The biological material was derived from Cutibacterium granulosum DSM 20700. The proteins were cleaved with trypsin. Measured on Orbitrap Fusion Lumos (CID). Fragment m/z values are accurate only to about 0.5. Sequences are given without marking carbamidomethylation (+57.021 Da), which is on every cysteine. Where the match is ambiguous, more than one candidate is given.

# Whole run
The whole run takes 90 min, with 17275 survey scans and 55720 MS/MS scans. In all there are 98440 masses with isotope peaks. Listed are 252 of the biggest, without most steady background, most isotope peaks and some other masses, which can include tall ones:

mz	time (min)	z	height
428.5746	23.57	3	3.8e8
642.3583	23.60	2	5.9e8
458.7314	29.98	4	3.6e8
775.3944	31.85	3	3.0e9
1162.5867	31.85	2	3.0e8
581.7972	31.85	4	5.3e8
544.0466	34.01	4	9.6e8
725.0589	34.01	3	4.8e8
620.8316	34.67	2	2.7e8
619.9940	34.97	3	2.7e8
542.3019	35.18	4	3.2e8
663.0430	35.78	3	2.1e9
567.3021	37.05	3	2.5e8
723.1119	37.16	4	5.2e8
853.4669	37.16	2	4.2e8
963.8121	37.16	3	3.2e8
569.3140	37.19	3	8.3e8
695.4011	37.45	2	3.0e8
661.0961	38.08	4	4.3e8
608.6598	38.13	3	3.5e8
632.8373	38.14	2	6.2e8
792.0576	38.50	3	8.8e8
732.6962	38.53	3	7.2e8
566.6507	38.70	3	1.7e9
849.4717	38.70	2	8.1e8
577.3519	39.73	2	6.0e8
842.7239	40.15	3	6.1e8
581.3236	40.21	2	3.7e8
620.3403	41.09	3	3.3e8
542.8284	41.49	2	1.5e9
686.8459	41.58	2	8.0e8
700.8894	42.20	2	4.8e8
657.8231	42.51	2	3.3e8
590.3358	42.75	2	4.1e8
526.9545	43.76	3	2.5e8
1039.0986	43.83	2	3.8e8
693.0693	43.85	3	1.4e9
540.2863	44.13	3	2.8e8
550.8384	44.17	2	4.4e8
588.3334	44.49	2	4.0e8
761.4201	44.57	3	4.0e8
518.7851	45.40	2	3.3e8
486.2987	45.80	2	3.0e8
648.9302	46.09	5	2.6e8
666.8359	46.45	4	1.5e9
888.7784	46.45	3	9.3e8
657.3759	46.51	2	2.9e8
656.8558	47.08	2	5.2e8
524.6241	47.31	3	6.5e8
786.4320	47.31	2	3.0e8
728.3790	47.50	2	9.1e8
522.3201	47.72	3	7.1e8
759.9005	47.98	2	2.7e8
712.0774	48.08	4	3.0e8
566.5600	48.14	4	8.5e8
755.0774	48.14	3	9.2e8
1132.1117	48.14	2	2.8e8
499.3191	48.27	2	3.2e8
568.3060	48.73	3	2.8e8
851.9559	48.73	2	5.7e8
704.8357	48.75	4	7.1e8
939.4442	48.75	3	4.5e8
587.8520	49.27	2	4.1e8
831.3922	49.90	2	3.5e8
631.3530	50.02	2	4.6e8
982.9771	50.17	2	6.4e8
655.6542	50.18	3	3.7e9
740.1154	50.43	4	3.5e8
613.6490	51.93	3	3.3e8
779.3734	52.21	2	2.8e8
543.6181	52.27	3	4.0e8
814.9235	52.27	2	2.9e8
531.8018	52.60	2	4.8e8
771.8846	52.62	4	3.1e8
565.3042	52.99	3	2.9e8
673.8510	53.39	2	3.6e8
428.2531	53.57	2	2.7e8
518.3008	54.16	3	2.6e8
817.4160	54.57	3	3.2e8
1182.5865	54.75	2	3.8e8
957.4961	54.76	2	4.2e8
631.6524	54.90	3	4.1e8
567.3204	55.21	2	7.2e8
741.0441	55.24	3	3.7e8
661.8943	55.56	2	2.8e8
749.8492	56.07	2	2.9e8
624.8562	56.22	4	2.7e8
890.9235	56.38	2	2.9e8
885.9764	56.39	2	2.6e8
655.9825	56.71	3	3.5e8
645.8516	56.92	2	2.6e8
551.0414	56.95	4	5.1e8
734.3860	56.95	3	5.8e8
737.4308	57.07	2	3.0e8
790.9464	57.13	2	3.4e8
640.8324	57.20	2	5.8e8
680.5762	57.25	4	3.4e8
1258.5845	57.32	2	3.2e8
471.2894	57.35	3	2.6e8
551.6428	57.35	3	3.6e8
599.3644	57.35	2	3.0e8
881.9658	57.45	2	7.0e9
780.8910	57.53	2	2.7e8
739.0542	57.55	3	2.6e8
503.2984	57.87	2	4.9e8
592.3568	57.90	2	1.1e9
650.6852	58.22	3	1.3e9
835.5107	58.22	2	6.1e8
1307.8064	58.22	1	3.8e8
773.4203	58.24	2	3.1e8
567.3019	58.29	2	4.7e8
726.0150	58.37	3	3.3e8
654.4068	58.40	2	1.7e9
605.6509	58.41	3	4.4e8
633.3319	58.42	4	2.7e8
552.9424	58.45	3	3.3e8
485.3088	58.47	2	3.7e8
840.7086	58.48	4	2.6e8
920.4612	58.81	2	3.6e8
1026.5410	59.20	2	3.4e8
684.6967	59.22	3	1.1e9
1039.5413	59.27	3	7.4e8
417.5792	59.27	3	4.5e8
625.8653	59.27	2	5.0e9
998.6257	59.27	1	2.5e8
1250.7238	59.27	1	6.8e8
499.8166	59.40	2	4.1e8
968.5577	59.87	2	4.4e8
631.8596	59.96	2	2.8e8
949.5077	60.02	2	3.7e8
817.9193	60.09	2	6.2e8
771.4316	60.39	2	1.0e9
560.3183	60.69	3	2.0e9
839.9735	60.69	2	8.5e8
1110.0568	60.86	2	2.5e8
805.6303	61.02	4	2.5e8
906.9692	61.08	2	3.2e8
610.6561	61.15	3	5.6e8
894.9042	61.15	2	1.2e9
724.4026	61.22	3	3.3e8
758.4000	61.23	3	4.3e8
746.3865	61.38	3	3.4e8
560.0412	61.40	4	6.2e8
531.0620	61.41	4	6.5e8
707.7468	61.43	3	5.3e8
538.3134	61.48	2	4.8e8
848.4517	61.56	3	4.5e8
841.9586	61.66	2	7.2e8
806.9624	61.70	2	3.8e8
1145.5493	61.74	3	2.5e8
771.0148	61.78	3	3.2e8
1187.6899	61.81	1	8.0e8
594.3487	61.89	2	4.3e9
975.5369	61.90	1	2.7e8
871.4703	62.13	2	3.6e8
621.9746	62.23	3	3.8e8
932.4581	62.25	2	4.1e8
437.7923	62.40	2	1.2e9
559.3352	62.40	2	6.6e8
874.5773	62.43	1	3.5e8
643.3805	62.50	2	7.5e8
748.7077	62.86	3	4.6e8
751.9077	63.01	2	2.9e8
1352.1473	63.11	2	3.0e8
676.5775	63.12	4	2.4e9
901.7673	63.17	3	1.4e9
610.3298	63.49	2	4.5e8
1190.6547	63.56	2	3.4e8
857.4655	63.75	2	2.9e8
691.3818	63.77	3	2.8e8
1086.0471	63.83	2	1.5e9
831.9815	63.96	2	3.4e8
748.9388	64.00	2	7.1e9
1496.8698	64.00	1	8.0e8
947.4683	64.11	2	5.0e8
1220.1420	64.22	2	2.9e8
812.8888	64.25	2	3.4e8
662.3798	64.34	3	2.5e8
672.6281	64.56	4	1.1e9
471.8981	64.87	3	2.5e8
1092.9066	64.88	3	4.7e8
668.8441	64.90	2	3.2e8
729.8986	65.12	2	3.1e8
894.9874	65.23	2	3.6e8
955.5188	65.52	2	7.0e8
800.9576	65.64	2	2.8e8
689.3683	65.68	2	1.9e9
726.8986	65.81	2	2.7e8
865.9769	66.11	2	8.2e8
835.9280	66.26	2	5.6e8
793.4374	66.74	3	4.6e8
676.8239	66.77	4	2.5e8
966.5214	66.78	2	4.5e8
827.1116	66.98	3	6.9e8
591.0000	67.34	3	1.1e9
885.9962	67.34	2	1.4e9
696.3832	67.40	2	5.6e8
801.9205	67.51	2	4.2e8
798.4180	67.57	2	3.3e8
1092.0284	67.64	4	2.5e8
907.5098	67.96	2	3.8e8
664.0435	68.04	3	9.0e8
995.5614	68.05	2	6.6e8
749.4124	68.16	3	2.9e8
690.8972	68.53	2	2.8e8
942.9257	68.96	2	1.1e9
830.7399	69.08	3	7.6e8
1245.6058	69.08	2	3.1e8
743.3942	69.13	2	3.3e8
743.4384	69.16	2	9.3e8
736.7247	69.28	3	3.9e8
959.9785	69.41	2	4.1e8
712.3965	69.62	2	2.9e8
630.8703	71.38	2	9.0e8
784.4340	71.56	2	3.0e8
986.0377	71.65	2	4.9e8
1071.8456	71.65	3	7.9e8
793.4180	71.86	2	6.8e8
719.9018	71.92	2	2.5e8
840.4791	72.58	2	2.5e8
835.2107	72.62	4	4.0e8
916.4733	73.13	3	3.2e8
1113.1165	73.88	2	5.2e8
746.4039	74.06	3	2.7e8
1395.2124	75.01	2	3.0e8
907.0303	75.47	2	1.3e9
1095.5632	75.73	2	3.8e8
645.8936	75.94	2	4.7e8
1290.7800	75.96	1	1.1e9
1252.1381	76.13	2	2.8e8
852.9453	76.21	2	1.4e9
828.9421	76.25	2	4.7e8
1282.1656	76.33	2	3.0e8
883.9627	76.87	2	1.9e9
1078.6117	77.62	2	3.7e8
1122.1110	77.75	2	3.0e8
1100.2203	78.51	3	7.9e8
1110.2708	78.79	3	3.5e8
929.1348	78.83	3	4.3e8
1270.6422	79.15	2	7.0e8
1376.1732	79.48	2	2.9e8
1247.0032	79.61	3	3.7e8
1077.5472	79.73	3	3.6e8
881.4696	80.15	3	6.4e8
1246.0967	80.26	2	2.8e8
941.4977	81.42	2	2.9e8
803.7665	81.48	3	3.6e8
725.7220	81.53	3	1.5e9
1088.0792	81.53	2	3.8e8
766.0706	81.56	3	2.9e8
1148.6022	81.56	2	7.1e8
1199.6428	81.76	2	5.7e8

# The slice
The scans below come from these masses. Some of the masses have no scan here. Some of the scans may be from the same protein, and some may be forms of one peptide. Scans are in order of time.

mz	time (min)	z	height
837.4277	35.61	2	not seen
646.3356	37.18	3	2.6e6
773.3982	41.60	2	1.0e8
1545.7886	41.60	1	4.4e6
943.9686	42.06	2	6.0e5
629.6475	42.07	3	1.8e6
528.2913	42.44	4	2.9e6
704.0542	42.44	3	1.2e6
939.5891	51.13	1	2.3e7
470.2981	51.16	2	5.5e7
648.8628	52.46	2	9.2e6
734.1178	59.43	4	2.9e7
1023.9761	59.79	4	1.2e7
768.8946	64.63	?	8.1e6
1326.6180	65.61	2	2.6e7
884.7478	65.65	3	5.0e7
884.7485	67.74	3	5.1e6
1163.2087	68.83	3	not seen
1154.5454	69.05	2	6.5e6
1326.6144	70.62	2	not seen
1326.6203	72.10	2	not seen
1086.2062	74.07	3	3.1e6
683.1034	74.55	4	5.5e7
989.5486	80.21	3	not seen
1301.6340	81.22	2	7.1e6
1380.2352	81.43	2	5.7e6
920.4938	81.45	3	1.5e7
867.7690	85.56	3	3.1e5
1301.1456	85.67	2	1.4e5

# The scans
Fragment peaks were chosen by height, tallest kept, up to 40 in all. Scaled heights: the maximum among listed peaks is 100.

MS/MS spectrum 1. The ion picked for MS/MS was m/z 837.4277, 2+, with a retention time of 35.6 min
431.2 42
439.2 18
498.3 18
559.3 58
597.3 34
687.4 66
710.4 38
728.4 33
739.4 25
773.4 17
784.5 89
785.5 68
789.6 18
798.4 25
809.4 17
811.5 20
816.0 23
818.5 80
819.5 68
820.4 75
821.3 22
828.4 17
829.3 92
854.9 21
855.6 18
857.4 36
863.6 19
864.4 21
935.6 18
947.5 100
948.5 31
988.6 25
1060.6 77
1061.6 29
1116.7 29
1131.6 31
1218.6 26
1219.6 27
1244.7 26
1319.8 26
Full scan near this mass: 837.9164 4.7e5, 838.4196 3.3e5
First choice: unidentified

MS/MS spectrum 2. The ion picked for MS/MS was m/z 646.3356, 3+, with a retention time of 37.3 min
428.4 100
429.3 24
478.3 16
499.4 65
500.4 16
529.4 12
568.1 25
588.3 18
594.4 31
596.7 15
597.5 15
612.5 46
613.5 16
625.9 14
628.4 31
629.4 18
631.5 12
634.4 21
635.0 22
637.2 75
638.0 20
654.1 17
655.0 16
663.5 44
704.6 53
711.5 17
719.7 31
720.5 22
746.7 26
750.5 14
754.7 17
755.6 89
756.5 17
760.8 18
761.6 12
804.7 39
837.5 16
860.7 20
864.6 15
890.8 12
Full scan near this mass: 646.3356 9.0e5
First choice: no reliable match

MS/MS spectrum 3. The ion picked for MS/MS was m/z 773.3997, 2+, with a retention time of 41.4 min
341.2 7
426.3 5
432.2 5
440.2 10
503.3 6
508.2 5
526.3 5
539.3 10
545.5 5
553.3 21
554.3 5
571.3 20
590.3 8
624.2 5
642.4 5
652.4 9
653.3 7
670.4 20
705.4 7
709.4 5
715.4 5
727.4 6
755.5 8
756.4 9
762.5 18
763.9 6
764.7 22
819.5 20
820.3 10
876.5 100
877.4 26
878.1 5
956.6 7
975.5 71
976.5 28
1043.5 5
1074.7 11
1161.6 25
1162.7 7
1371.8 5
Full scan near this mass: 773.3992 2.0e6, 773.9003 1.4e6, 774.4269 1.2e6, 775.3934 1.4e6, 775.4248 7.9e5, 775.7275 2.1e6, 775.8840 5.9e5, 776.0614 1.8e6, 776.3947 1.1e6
First choice: VDGLSVVGGGDSASAVR (confident)
From: Phosphoglycerate kinase (pgk, A0A9X5LUR8)
Assignments: 432.2 = y4 | 503.3 = y5 | 590.3 = y6 | 705.4 = y7 | 762.5 = y8 | 819.5 = y9 | 876.5 = y10 | 975.5 = y11 | 1074.7 = y12 | 1161.6 = y13 | 571.3 = b6 | 670.4 = b7 | 727.4 = b8 | 956.6 = b11 | 1043.5 = b12 | 1371.8 = b16 | 553.3 = b6-H2O | 652.4 = b7-H2O | 709.4 = b8-H2O | 642.4 = a7 | 756.4 = a9 | 764.7 = prec-H2O^2+ | 820.3 = y9 13C | 877.4 = y10 13C | 976.5 = y11 13C | 1162.7 = y13 13C

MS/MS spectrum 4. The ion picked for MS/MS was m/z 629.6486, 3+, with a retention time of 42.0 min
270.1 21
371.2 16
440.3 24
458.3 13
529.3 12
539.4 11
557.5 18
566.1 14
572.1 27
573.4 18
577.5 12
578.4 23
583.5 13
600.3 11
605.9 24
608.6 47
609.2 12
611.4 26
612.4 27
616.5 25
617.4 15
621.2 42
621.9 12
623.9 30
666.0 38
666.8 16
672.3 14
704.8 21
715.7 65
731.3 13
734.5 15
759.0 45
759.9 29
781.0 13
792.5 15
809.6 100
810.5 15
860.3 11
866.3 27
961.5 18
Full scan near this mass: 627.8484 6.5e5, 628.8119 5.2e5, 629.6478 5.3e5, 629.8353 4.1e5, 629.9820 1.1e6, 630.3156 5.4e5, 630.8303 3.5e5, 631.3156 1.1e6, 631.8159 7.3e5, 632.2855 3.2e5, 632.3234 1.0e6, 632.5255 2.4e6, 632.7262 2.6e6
First choice: GVLTSVDPETFHQETAR (probable)
From: Methyltransferase (L860_08125, A0A9X5LTK4)
Assignments: 608.6 = y10^2+ | 666.0 = y11^2+ | 715.7 = y12^2+ | 759.0 = y13^2+ | 809.6 = y14^2+ | 866.3 = y15^2+ | 270.1 = b3 | 371.2 = b4 | 458.3 = b5 | 672.3 = b7 | 529.3 = a6 | 623.9 = prec-H2O^3+

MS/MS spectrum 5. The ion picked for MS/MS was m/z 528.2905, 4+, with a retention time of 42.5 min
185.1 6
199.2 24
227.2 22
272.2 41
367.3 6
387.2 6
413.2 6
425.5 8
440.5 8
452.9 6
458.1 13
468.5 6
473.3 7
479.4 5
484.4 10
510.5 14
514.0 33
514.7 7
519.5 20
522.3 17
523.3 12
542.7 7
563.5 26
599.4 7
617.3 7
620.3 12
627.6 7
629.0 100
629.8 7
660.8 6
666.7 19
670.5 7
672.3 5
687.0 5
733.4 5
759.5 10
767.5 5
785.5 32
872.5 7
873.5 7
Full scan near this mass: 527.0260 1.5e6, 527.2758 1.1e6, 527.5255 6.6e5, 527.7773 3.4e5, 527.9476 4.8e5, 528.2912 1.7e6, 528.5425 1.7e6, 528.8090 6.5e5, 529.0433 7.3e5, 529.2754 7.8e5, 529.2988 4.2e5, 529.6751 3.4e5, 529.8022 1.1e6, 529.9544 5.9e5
First choice: ILTRPSSTEVFQALHTGPR (confident)
From: ABC transporter domain-containing protein (H641_07467, U1F9S2)
Assignments: 272.2 = y2 | 440.5 = y8^2+ | 514.0 = y9^2+ | 563.5 = y10^2+ | 629.0 = y17^3+ | 666.7 = y18^3+ | 227.2 = b2 | 484.4 = b4 | 542.7 = b10^2+ | 733.4 = y7-H2O | 199.2 = a2

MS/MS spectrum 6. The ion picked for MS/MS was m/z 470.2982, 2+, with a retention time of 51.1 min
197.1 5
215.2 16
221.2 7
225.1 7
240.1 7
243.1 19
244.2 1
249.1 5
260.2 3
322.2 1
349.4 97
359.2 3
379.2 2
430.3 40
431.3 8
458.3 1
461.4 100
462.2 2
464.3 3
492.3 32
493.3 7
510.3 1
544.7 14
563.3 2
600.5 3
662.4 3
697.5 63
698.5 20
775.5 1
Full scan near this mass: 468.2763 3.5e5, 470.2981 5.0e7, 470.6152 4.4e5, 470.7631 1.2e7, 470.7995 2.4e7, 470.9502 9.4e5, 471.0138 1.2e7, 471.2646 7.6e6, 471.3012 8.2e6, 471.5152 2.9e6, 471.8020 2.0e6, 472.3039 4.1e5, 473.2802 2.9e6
First choice: ELPGIAVLK (confident)
From: Phosphoglycerate kinase (pgk, A0A9X5LUR8)
Assignments: 260.2 = y2 | 359.2 = y3 | 430.3 = y4 | 600.5 = y6 | 697.5 = y7 | 349.4 = y7^2+ | 243.1 = b2 | 510.3 = b5 | 225.1 = b2-H2O | 322.2 = b3-H2O | 379.2 = b4-H2O | 492.3 = b5-H2O | 563.3 = b6-H2O | 662.4 = b7-H2O | 775.5 = b8-H2O | 215.2 = a2 | 461.4 = prec-H2O^2+ | 431.3 = y4 13C | 493.3 = b5-H2O 13C | 698.5 = y7 13C

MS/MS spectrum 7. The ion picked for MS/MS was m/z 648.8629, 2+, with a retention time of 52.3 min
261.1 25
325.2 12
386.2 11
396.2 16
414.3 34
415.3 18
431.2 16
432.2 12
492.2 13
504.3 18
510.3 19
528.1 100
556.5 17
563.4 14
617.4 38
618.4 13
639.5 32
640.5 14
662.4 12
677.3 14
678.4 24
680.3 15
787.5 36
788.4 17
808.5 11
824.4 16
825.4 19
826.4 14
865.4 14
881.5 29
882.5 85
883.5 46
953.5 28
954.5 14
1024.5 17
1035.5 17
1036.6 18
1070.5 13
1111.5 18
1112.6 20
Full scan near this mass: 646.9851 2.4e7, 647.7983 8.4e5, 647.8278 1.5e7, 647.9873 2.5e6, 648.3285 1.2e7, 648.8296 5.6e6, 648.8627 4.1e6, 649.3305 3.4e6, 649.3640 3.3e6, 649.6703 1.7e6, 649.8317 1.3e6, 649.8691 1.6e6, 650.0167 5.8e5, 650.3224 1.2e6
Relative to scan 6, this peptide measures about 357.13 Da heavier. Recurring here: scan 6's b5. Moved by the same mass, divided by the ion's charge: scan 6's y2 to 617.4 (y5 here), y4 to 787.5 (y7 here), y7^2+ to 528.1 (y10^2+ here).
First choice: ELPGIAVLKENN (probable)
From: Phosphoglycerate kinase (pgk, A0A9X5LUR8)
Assignments: 504.3 = y4 | 617.4 = y5 | 787.5 = y7 | 528.1 = y10^2+ | 510.3 = b5 | 680.3 = b7 | 1036.6 = y10-H2O | 492.2 = b5-H2O | 563.4 = b6-H2O | 662.4 = b7-H2O | 639.5 = prec-H2O^2+ | 618.4 = y5 13C | 788.4 = y7 13C

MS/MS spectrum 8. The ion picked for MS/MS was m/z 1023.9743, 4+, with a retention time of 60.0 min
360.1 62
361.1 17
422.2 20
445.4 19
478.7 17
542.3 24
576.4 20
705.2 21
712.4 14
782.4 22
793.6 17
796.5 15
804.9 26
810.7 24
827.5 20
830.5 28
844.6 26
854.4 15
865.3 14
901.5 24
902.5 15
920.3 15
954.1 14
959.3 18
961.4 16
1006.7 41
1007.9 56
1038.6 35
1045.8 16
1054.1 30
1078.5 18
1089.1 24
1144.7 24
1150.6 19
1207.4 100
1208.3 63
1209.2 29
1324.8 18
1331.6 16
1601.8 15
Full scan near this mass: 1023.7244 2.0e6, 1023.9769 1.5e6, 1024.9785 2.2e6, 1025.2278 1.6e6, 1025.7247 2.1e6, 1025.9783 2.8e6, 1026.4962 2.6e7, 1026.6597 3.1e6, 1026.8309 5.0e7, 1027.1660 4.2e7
First choice: no reliable match

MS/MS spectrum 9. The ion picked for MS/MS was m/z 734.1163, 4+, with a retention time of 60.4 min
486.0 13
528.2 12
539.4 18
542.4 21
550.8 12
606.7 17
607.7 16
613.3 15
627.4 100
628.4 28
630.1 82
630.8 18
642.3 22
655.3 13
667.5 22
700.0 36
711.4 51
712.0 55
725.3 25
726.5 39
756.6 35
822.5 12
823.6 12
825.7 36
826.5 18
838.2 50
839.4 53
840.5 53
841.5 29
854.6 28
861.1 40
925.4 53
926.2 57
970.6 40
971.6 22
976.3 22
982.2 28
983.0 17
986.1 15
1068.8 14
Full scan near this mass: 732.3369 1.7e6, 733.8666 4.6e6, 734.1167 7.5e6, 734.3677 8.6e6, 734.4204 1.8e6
First choice: no reliable match

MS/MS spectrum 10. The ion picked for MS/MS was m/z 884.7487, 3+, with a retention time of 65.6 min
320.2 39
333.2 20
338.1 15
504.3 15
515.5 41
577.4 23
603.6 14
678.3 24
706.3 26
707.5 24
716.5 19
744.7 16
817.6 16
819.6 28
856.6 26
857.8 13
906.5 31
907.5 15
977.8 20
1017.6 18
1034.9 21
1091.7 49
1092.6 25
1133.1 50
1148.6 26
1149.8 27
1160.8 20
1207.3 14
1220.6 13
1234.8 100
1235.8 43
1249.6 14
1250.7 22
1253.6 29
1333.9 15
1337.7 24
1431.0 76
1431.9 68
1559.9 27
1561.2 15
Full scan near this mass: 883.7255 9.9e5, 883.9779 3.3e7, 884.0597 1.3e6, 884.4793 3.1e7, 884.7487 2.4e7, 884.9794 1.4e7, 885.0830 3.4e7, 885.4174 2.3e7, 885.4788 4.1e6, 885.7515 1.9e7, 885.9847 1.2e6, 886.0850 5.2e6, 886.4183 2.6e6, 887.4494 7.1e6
First choice: ALGFDDDQFGHISTGGGASLELMEGK (confident)
From: Phosphoglycerate kinase (pgk, A0A9X5LUR8)
Assignments: 333.2 = y3 | 577.4 = y5 | 706.3 = y6 | 819.6 = y7 | 906.5 = y8 | 977.8 = y9 | 1091.7 = y11 | 1148.6 = y12 | 1249.6 = y13 | 1234.8 = y24^2+ | 504.3 = b5 | 1160.8 = b23^2+ | 1253.6 = b25^2+ | 716.5 = y15-H2O^2+ or b7-H2O | 1017.6 = y20^2+ or y10-NH3 | 907.5 = y8 13C | 1092.6 = y11 13C

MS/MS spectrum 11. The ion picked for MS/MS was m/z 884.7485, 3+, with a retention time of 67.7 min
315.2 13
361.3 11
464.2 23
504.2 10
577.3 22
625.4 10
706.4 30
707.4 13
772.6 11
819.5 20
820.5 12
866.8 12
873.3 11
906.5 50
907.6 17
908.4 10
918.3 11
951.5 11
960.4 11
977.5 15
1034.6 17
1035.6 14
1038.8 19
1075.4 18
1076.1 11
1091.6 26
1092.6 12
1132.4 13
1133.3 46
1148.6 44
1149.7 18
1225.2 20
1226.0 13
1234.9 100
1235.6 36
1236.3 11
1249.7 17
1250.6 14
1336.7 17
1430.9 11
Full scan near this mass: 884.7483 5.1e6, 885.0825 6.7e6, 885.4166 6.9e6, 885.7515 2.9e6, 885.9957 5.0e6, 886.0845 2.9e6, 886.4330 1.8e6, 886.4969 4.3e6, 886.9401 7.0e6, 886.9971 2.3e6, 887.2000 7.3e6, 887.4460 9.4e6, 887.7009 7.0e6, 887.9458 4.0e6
Same precursor as scan 10, but 2 min later. Shared peaks include that scan's y6, y7, y8, y9, y11, y12, y13 and y24^2+.
First choice: ALGFDDDQFGHISTGGGASLELMEGK (confident)
From: Phosphoglycerate kinase (pgk, A0A9X5LUR8)
Assignments: 464.2 = y4 | 577.3 = y5 | 706.4 = y6 | 819.5 = y7 | 906.5 = y8 | 977.5 = y9 | 1034.6 = y10 | 1091.6 = y11 | 1148.6 = y12 | 1249.7 = y13 | 625.4 = y13^2+ | 1336.7 = y14 | 960.4 = y19^2+ | 1075.4 = y21^2+ | 1132.4 = y22^2+ | 1234.9 = y24^2+ | 504.2 = b5 | 1038.8 = b21^2+ | 1225.2 = b24^2+ | 315.2 = y3-H2O | 772.6 = b15-H2O^2+ | 361.3 = a4 | 707.4 = y6 13C | 820.5 = y7 13C | 907.6 = y8 13C | 1092.6 = y11 13C | 1149.7 = y12 13C | 1250.6 = y13 13C

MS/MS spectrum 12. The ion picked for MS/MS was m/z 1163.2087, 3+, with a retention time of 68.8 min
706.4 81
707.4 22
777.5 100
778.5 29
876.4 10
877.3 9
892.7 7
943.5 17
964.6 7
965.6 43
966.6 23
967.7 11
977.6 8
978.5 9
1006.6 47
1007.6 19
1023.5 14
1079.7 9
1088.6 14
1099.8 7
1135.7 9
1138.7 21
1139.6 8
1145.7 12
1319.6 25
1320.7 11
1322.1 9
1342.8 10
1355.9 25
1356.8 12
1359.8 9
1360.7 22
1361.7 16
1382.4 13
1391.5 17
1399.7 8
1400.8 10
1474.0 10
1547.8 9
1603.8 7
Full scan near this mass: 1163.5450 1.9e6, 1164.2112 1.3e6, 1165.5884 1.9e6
First choice: MNPQESRPSQLDIASWEYSEDFVAPSEAFR via the M+1 peak (possible)
From: Methyltransferase (L860_08125, A0A9X5LTK4), if the peptide is right
Assignments: 706.4 = y6 | 777.5 = y7 | 876.4 = y8 | 1023.5 = y9 | 1138.7 = y10 | 1400.8 = y24^2+ | 1355.9 = b23^2+ | 1391.5 = b24^2+ | 1547.8 = b27^2+ | 1382.4 = b24-H2O^2+ | 1006.6 = y26^3+ or y9-NH3 | 707.4 = y6 13C | 778.5 = y7 13C | 1139.6 = y10 13C

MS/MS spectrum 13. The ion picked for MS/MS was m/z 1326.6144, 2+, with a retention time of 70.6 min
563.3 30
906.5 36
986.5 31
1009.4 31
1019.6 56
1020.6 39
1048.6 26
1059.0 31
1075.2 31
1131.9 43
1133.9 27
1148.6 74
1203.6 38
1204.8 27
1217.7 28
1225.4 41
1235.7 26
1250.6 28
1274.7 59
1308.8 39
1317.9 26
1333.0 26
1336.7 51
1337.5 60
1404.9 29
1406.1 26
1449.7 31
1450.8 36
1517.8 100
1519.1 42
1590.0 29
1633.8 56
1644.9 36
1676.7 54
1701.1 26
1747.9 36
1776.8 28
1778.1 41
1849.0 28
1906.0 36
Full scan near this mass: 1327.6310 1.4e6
Same neutral mass as scan 11, at another charge, but 3 min later. Recurring here: scan 11's y8, y12, y14 and y21^2+.
First choice: ALGFDDDQFGHISTGGGASLELMEGK (probable)
From: Phosphoglycerate kinase (pgk, A0A9X5LUR8)
Assignments: 906.5 = y8 | 1148.6 = y12 | 1336.7 = y14 | 1449.7 = y15 | 1075.2 = y21^2+ | 1009.4 = b9 | 1203.6 = b11 | 1048.6 = b10-H2O | 1317.9 = prec-H2O^2+ | 1204.8 = b11 13C

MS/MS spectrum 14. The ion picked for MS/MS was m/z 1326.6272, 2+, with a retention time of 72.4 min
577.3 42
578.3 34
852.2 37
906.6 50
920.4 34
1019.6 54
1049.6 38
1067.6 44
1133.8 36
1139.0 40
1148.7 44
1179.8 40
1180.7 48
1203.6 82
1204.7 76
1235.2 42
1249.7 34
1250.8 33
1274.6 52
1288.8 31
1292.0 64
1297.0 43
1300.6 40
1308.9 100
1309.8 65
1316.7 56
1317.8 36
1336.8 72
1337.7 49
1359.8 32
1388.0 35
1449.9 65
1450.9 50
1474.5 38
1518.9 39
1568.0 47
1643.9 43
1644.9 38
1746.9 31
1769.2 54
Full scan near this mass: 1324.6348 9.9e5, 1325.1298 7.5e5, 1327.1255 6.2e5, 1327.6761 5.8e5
The same neutral mass as scan 10, in a different charge state, but 7 min later. The peaks in common include scan 10's y5, y8, y12 and y13.
First choice: ALGFDDDQFGHISTGGGASLELMEGK (probable)
From: Phosphoglycerate kinase (pgk, A0A9X5LUR8)
Assignments: 577.3 = y5 | 906.6 = y8 | 1148.7 = y12 | 1249.7 = y13 | 1336.8 = y14 | 1449.9 = y15 | 1643.9 = y17 | 1203.6 = b11 | 1316.7 = b12 | 1746.9 = b18 | 1049.6 = b10-NH3 | 1288.8 = a12 | 1204.7 = b11 13C | 1250.8 = y13 13C | 1337.7 = y14 13C | 1450.9 = y15 13C | 1644.9 = y17 13C

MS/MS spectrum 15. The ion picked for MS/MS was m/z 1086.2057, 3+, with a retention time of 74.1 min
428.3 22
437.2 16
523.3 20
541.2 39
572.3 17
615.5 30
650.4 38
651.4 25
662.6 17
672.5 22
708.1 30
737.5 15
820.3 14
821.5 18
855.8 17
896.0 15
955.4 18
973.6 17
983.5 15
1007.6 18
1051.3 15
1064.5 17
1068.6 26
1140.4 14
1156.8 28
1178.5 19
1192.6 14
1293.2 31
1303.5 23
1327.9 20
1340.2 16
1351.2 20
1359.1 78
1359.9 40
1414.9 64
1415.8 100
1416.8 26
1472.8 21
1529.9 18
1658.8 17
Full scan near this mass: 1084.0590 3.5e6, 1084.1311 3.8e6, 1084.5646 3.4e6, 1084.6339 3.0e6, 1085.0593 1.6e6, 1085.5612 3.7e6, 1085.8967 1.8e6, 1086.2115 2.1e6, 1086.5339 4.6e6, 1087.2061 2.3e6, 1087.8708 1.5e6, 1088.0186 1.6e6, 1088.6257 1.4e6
First choice: SGGLLIMNDALASYHLADPDNQDDDTLIIR (probable)
From: Methyltransferase (L860_08125, A0A9X5LTK4)
Assignments: 615.5 = y5 | 1414.9 = y12 | 708.1 = y12^2+ | 1529.9 = y13 | 1007.6 = y17^2+ | 1051.3 = y18^2+ | 1178.5 = y21^2+ | 1293.2 = y23^2+ | 1359.1 = y24^2+ | 428.3 = b5 | 541.2 = b6 | 672.5 = b7 | 1156.8 = b12 | 523.3 = b6-H2O | 955.4 = b10-NH3 | 1068.6 = b11-NH3 | 855.8 = b17-H2O^2+ | 1140.4 = b22-H2O^2+

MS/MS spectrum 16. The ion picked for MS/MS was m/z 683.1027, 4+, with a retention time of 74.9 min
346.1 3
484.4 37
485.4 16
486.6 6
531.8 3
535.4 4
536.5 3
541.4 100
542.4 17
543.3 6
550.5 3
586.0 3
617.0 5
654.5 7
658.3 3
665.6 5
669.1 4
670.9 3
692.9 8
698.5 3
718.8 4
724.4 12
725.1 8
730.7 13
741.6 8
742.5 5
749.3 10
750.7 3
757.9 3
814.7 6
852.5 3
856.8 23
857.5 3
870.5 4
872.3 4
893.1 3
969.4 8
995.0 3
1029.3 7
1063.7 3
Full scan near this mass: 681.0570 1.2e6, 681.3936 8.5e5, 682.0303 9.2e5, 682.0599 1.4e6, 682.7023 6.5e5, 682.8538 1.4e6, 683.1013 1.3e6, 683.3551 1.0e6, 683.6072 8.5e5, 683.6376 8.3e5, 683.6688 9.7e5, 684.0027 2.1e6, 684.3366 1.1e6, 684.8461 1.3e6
First choice: RNPGEAEFHQAVFEVFESLGPVLR via the M+1 peak (probable)
From: Glutamate dehydrogenase (H641_08250, U1GB31)
Assignments: 484.4 = y4 | 541.4 = y5 | 654.5 = y6 | 741.6 = y7 | 870.5 = y8 | 856.8 = b15^2+ | 749.3 = b20^3+ | 485.4 = y4 13C | 542.4 = y5 13C

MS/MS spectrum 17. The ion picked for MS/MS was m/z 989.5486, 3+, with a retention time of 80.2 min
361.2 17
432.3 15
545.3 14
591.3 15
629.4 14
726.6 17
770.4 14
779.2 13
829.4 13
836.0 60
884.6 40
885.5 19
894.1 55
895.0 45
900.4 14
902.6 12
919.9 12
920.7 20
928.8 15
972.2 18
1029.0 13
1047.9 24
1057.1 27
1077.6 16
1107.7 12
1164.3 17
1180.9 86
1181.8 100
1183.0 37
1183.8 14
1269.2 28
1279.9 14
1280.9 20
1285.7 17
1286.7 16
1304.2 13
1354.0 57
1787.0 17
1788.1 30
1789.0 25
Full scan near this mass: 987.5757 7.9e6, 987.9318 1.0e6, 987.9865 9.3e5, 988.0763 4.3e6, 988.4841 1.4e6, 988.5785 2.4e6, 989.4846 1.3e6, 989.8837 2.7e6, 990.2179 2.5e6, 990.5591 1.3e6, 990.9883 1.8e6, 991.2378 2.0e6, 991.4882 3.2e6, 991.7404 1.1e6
First choice: EALESVQQTEGLTTSLVPVGVGLLLAVKD (probable)
From: Methyltransferase (L860_08125, A0A9X5LTK4)
Assignments: 361.2 = y3 | 432.3 = y4 | 545.3 = y5 | 1180.9 = y12 | 1279.9 = y13 | 629.4 = b6 | 1285.7 = b12 | 1787.0 = b17 | 894.1 = b17^2+ | 779.2 = b15-H2O^2+ | 1286.7 = b12 13C

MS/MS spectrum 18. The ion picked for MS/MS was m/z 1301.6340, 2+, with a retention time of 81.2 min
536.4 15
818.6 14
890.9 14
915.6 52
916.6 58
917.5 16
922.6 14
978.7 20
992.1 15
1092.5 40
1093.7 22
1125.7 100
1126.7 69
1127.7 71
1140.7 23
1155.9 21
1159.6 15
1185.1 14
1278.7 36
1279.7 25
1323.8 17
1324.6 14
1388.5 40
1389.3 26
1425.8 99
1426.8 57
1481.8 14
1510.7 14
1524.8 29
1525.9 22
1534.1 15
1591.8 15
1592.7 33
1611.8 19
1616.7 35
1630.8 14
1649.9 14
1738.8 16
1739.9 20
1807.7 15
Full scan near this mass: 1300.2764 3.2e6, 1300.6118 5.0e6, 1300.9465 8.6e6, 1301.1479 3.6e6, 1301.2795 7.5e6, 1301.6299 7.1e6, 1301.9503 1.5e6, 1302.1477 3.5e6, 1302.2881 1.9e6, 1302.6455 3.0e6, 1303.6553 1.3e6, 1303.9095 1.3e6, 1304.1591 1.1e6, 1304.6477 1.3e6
First choice: AYAAAIEQ[+0.9840]ATSVFWN[+0.9840]GPMGVFEIK (likely)
From: Phosphoglycerate kinase (pgk, A0A9X5LUR8), if the peptide is right
Assignments: 536.4 = y4 | 1092.5 = y10 | 1278.7 = y11 | 1425.8 = y12 | 1524.8 = y13 | 1611.8 = y14 | 1510.7 = b14 | 1159.6 = b12-H2O | 1093.7 = y10 13C | 1279.7 = y11 13C | 1426.8 = y12 13C | 1525.9 = y13 13C

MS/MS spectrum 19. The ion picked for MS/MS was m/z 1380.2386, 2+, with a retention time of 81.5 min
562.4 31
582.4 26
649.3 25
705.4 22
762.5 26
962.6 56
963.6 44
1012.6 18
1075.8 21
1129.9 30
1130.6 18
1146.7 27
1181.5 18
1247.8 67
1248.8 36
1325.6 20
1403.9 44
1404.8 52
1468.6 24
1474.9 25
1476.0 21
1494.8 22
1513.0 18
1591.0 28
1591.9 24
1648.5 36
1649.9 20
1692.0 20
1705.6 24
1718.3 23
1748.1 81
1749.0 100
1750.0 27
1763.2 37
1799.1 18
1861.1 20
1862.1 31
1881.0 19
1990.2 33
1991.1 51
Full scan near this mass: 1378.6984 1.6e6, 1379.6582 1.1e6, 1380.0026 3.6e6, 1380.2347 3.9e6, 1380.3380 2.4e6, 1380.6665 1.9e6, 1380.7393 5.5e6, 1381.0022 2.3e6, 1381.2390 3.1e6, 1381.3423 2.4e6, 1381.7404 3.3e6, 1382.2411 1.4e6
First choice: LVSAQTAVEIGTDAGVTALSLLSGMAQR (probable)
From: Methyltransferase (L860_08125, A0A9X5LTK4)
Assignments: 562.4 = y5 | 649.3 = y6 | 762.5 = y7 | 962.6 = y9 | 1075.8 = y10 | 1146.7 = y11 | 1247.8 = y12 | 1403.9 = y14 | 1474.9 = y15 | 1748.1 = y18 | 1861.1 = y19 | 1990.2 = y20 | 1012.6 = b10 | 1513.0 = b16 | 582.4 = b6-H2O | 1494.8 = b16-H2O | 963.6 = y9 13C | 1248.8 = y12 13C | 1476.0 = y15 13C | 1749.0 = y18 13C

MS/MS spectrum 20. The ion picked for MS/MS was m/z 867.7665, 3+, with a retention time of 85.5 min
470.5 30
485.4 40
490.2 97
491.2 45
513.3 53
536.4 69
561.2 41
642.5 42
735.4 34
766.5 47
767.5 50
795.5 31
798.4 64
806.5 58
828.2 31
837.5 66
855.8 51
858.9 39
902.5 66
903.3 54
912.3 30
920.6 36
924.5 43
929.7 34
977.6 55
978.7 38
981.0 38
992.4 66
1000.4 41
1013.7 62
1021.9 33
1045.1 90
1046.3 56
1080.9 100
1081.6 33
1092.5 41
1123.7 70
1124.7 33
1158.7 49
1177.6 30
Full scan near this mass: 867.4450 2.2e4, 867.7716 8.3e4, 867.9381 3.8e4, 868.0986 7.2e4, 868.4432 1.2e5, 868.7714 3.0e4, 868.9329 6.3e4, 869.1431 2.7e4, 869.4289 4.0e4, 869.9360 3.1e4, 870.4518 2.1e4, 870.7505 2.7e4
First choice: AYAAAIEQATSVFWN[+0.9840]GPMGVFEIK (likely)
From: Phosphoglycerate kinase (pgk, A0A9X5LUR8), if the peptide is right
Assignments: 536.4 = y4 | 920.6 = y8 | 977.6 = y9 | 1092.5 = y10 | 806.5 = y14^2+ | 561.2 = b6 | 978.7 = y9 13C

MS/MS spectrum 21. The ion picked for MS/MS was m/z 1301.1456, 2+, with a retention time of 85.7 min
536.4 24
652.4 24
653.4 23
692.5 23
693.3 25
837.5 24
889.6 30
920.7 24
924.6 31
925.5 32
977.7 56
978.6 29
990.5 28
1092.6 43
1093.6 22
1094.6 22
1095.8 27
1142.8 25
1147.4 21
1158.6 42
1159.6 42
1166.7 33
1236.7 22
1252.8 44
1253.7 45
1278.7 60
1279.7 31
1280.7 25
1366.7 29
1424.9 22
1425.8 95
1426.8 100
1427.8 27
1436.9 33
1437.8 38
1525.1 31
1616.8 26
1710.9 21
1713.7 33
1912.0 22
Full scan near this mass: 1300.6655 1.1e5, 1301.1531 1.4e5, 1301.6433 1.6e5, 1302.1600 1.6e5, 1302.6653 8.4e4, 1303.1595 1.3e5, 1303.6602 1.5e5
First choice: AYAAAIEQATSVFWN[+0.9840]GPMGVFEIK (probable)
From: Phosphoglycerate kinase (pgk, A0A9X5LUR8)
Assignments: 536.4 = y4 | 692.5 = y6 | 920.7 = y8 | 977.7 = y9 | 1092.6 = y10 | 1278.7 = y11 | 1425.8 = y12 | 1912.0 = y17 | 889.6 = b9 | 990.5 = b10 | 978.6 = y9 13C | 1093.6 = y10 13C | 1279.7 = y11 13C | 1426.8 = y12 13C

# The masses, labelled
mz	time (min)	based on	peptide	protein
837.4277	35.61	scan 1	unlabelled	-
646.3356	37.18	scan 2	unlabelled	-
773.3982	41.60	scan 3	VDGLSVVGGGDSASAVR	pgk
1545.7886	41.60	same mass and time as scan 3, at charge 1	VDGLSVVGGGDSASAVR	pgk
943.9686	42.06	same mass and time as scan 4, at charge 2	GVLTSVDPETFHQETAR	Methyltransferase (A0A9X5LTK4)
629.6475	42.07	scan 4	GVLTSVDPETFHQETAR	Methyltransferase (A0A9X5LTK4)
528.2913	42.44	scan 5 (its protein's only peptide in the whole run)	ILTRPSSTEVFQALHTGPR	ABC transporter domain-containing protein (U1F9S2) (rests on one peptide)
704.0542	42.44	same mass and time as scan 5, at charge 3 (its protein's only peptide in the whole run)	ILTRPSSTEVFQALHTGPR	ABC transporter domain-containing protein (U1F9S2) (rests on one peptide)
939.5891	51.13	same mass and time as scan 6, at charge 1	ELPGIAVLK	pgk
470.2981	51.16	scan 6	ELPGIAVLK	pgk
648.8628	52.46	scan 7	ELPGIAVLKENN	pgk
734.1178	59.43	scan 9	unlabelled	-
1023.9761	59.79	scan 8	unlabelled	-
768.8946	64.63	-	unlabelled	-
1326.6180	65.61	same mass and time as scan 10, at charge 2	ALGFDDDQFGHISTGGGASLELMEGK	pgk
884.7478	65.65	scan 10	ALGFDDDQFGHISTGGGASLELMEGK	pgk
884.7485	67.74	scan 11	ALGFDDDQFGHISTGGGASLELMEGK	pgk
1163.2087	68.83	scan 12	MNPQESRPSQLDIASWEYSEDFVAPSEAFR via the M+1 peak (uncertain)	Methyltransferase (A0A9X5LTK4), if the peptide is right
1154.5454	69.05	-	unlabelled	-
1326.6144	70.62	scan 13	ALGFDDDQFGHISTGGGASLELMEGK	pgk
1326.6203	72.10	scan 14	ALGFDDDQFGHISTGGGASLELMEGK	pgk
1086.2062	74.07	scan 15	SGGLLIMNDALASYHLADPDNQDDDTLIIR	Methyltransferase (A0A9X5LTK4)
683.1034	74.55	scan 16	RNPGEAEFHQAVFEVFESLGPVLR via the M+1 peak	Glutamate dehydrogenase (U1GB31)
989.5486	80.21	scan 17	EALESVQQTEGLTTSLVPVGVGLLLAVKD	Methyltransferase (A0A9X5LTK4)
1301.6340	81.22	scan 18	AYAAAIEQ[+0.9840]ATSVFWN[+0.9840]GPMGVFEIK (uncertain)	pgk, if the peptide is right
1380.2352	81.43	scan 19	LVSAQTAVEIGTDAGVTALSLLSGMAQR	Methyltransferase (A0A9X5LTK4)
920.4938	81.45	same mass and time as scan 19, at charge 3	LVSAQTAVEIGTDAGVTALSLLSGMAQR	Methyltransferase (A0A9X5LTK4)
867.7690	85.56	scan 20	AYAAAIEQATSVFWN[+0.9840]GPMGVFEIK (uncertain)	pgk, if the peptide is right
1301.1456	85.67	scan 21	AYAAAIEQATSVFWN[+0.9840]GPMGVFEIK	pgk

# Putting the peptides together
- Scans 3, 6, 7, 10, 11, 13, 14 and 21: 5 peptides of Phosphoglycerate kinase (pgk, A0A9X5LUR8). These scans cover residues 309-332 and 348-402 of its 402 residues. Scans 18 and 20 may belong here too.
- Scans 4, 15, 17 and 19: 4 peptides of Methyltransferase (L860_08125, A0A9X5LTK4). These scans cover residues 58-102 and 159-217 of its 217 residues. Scan 12 may belong here too.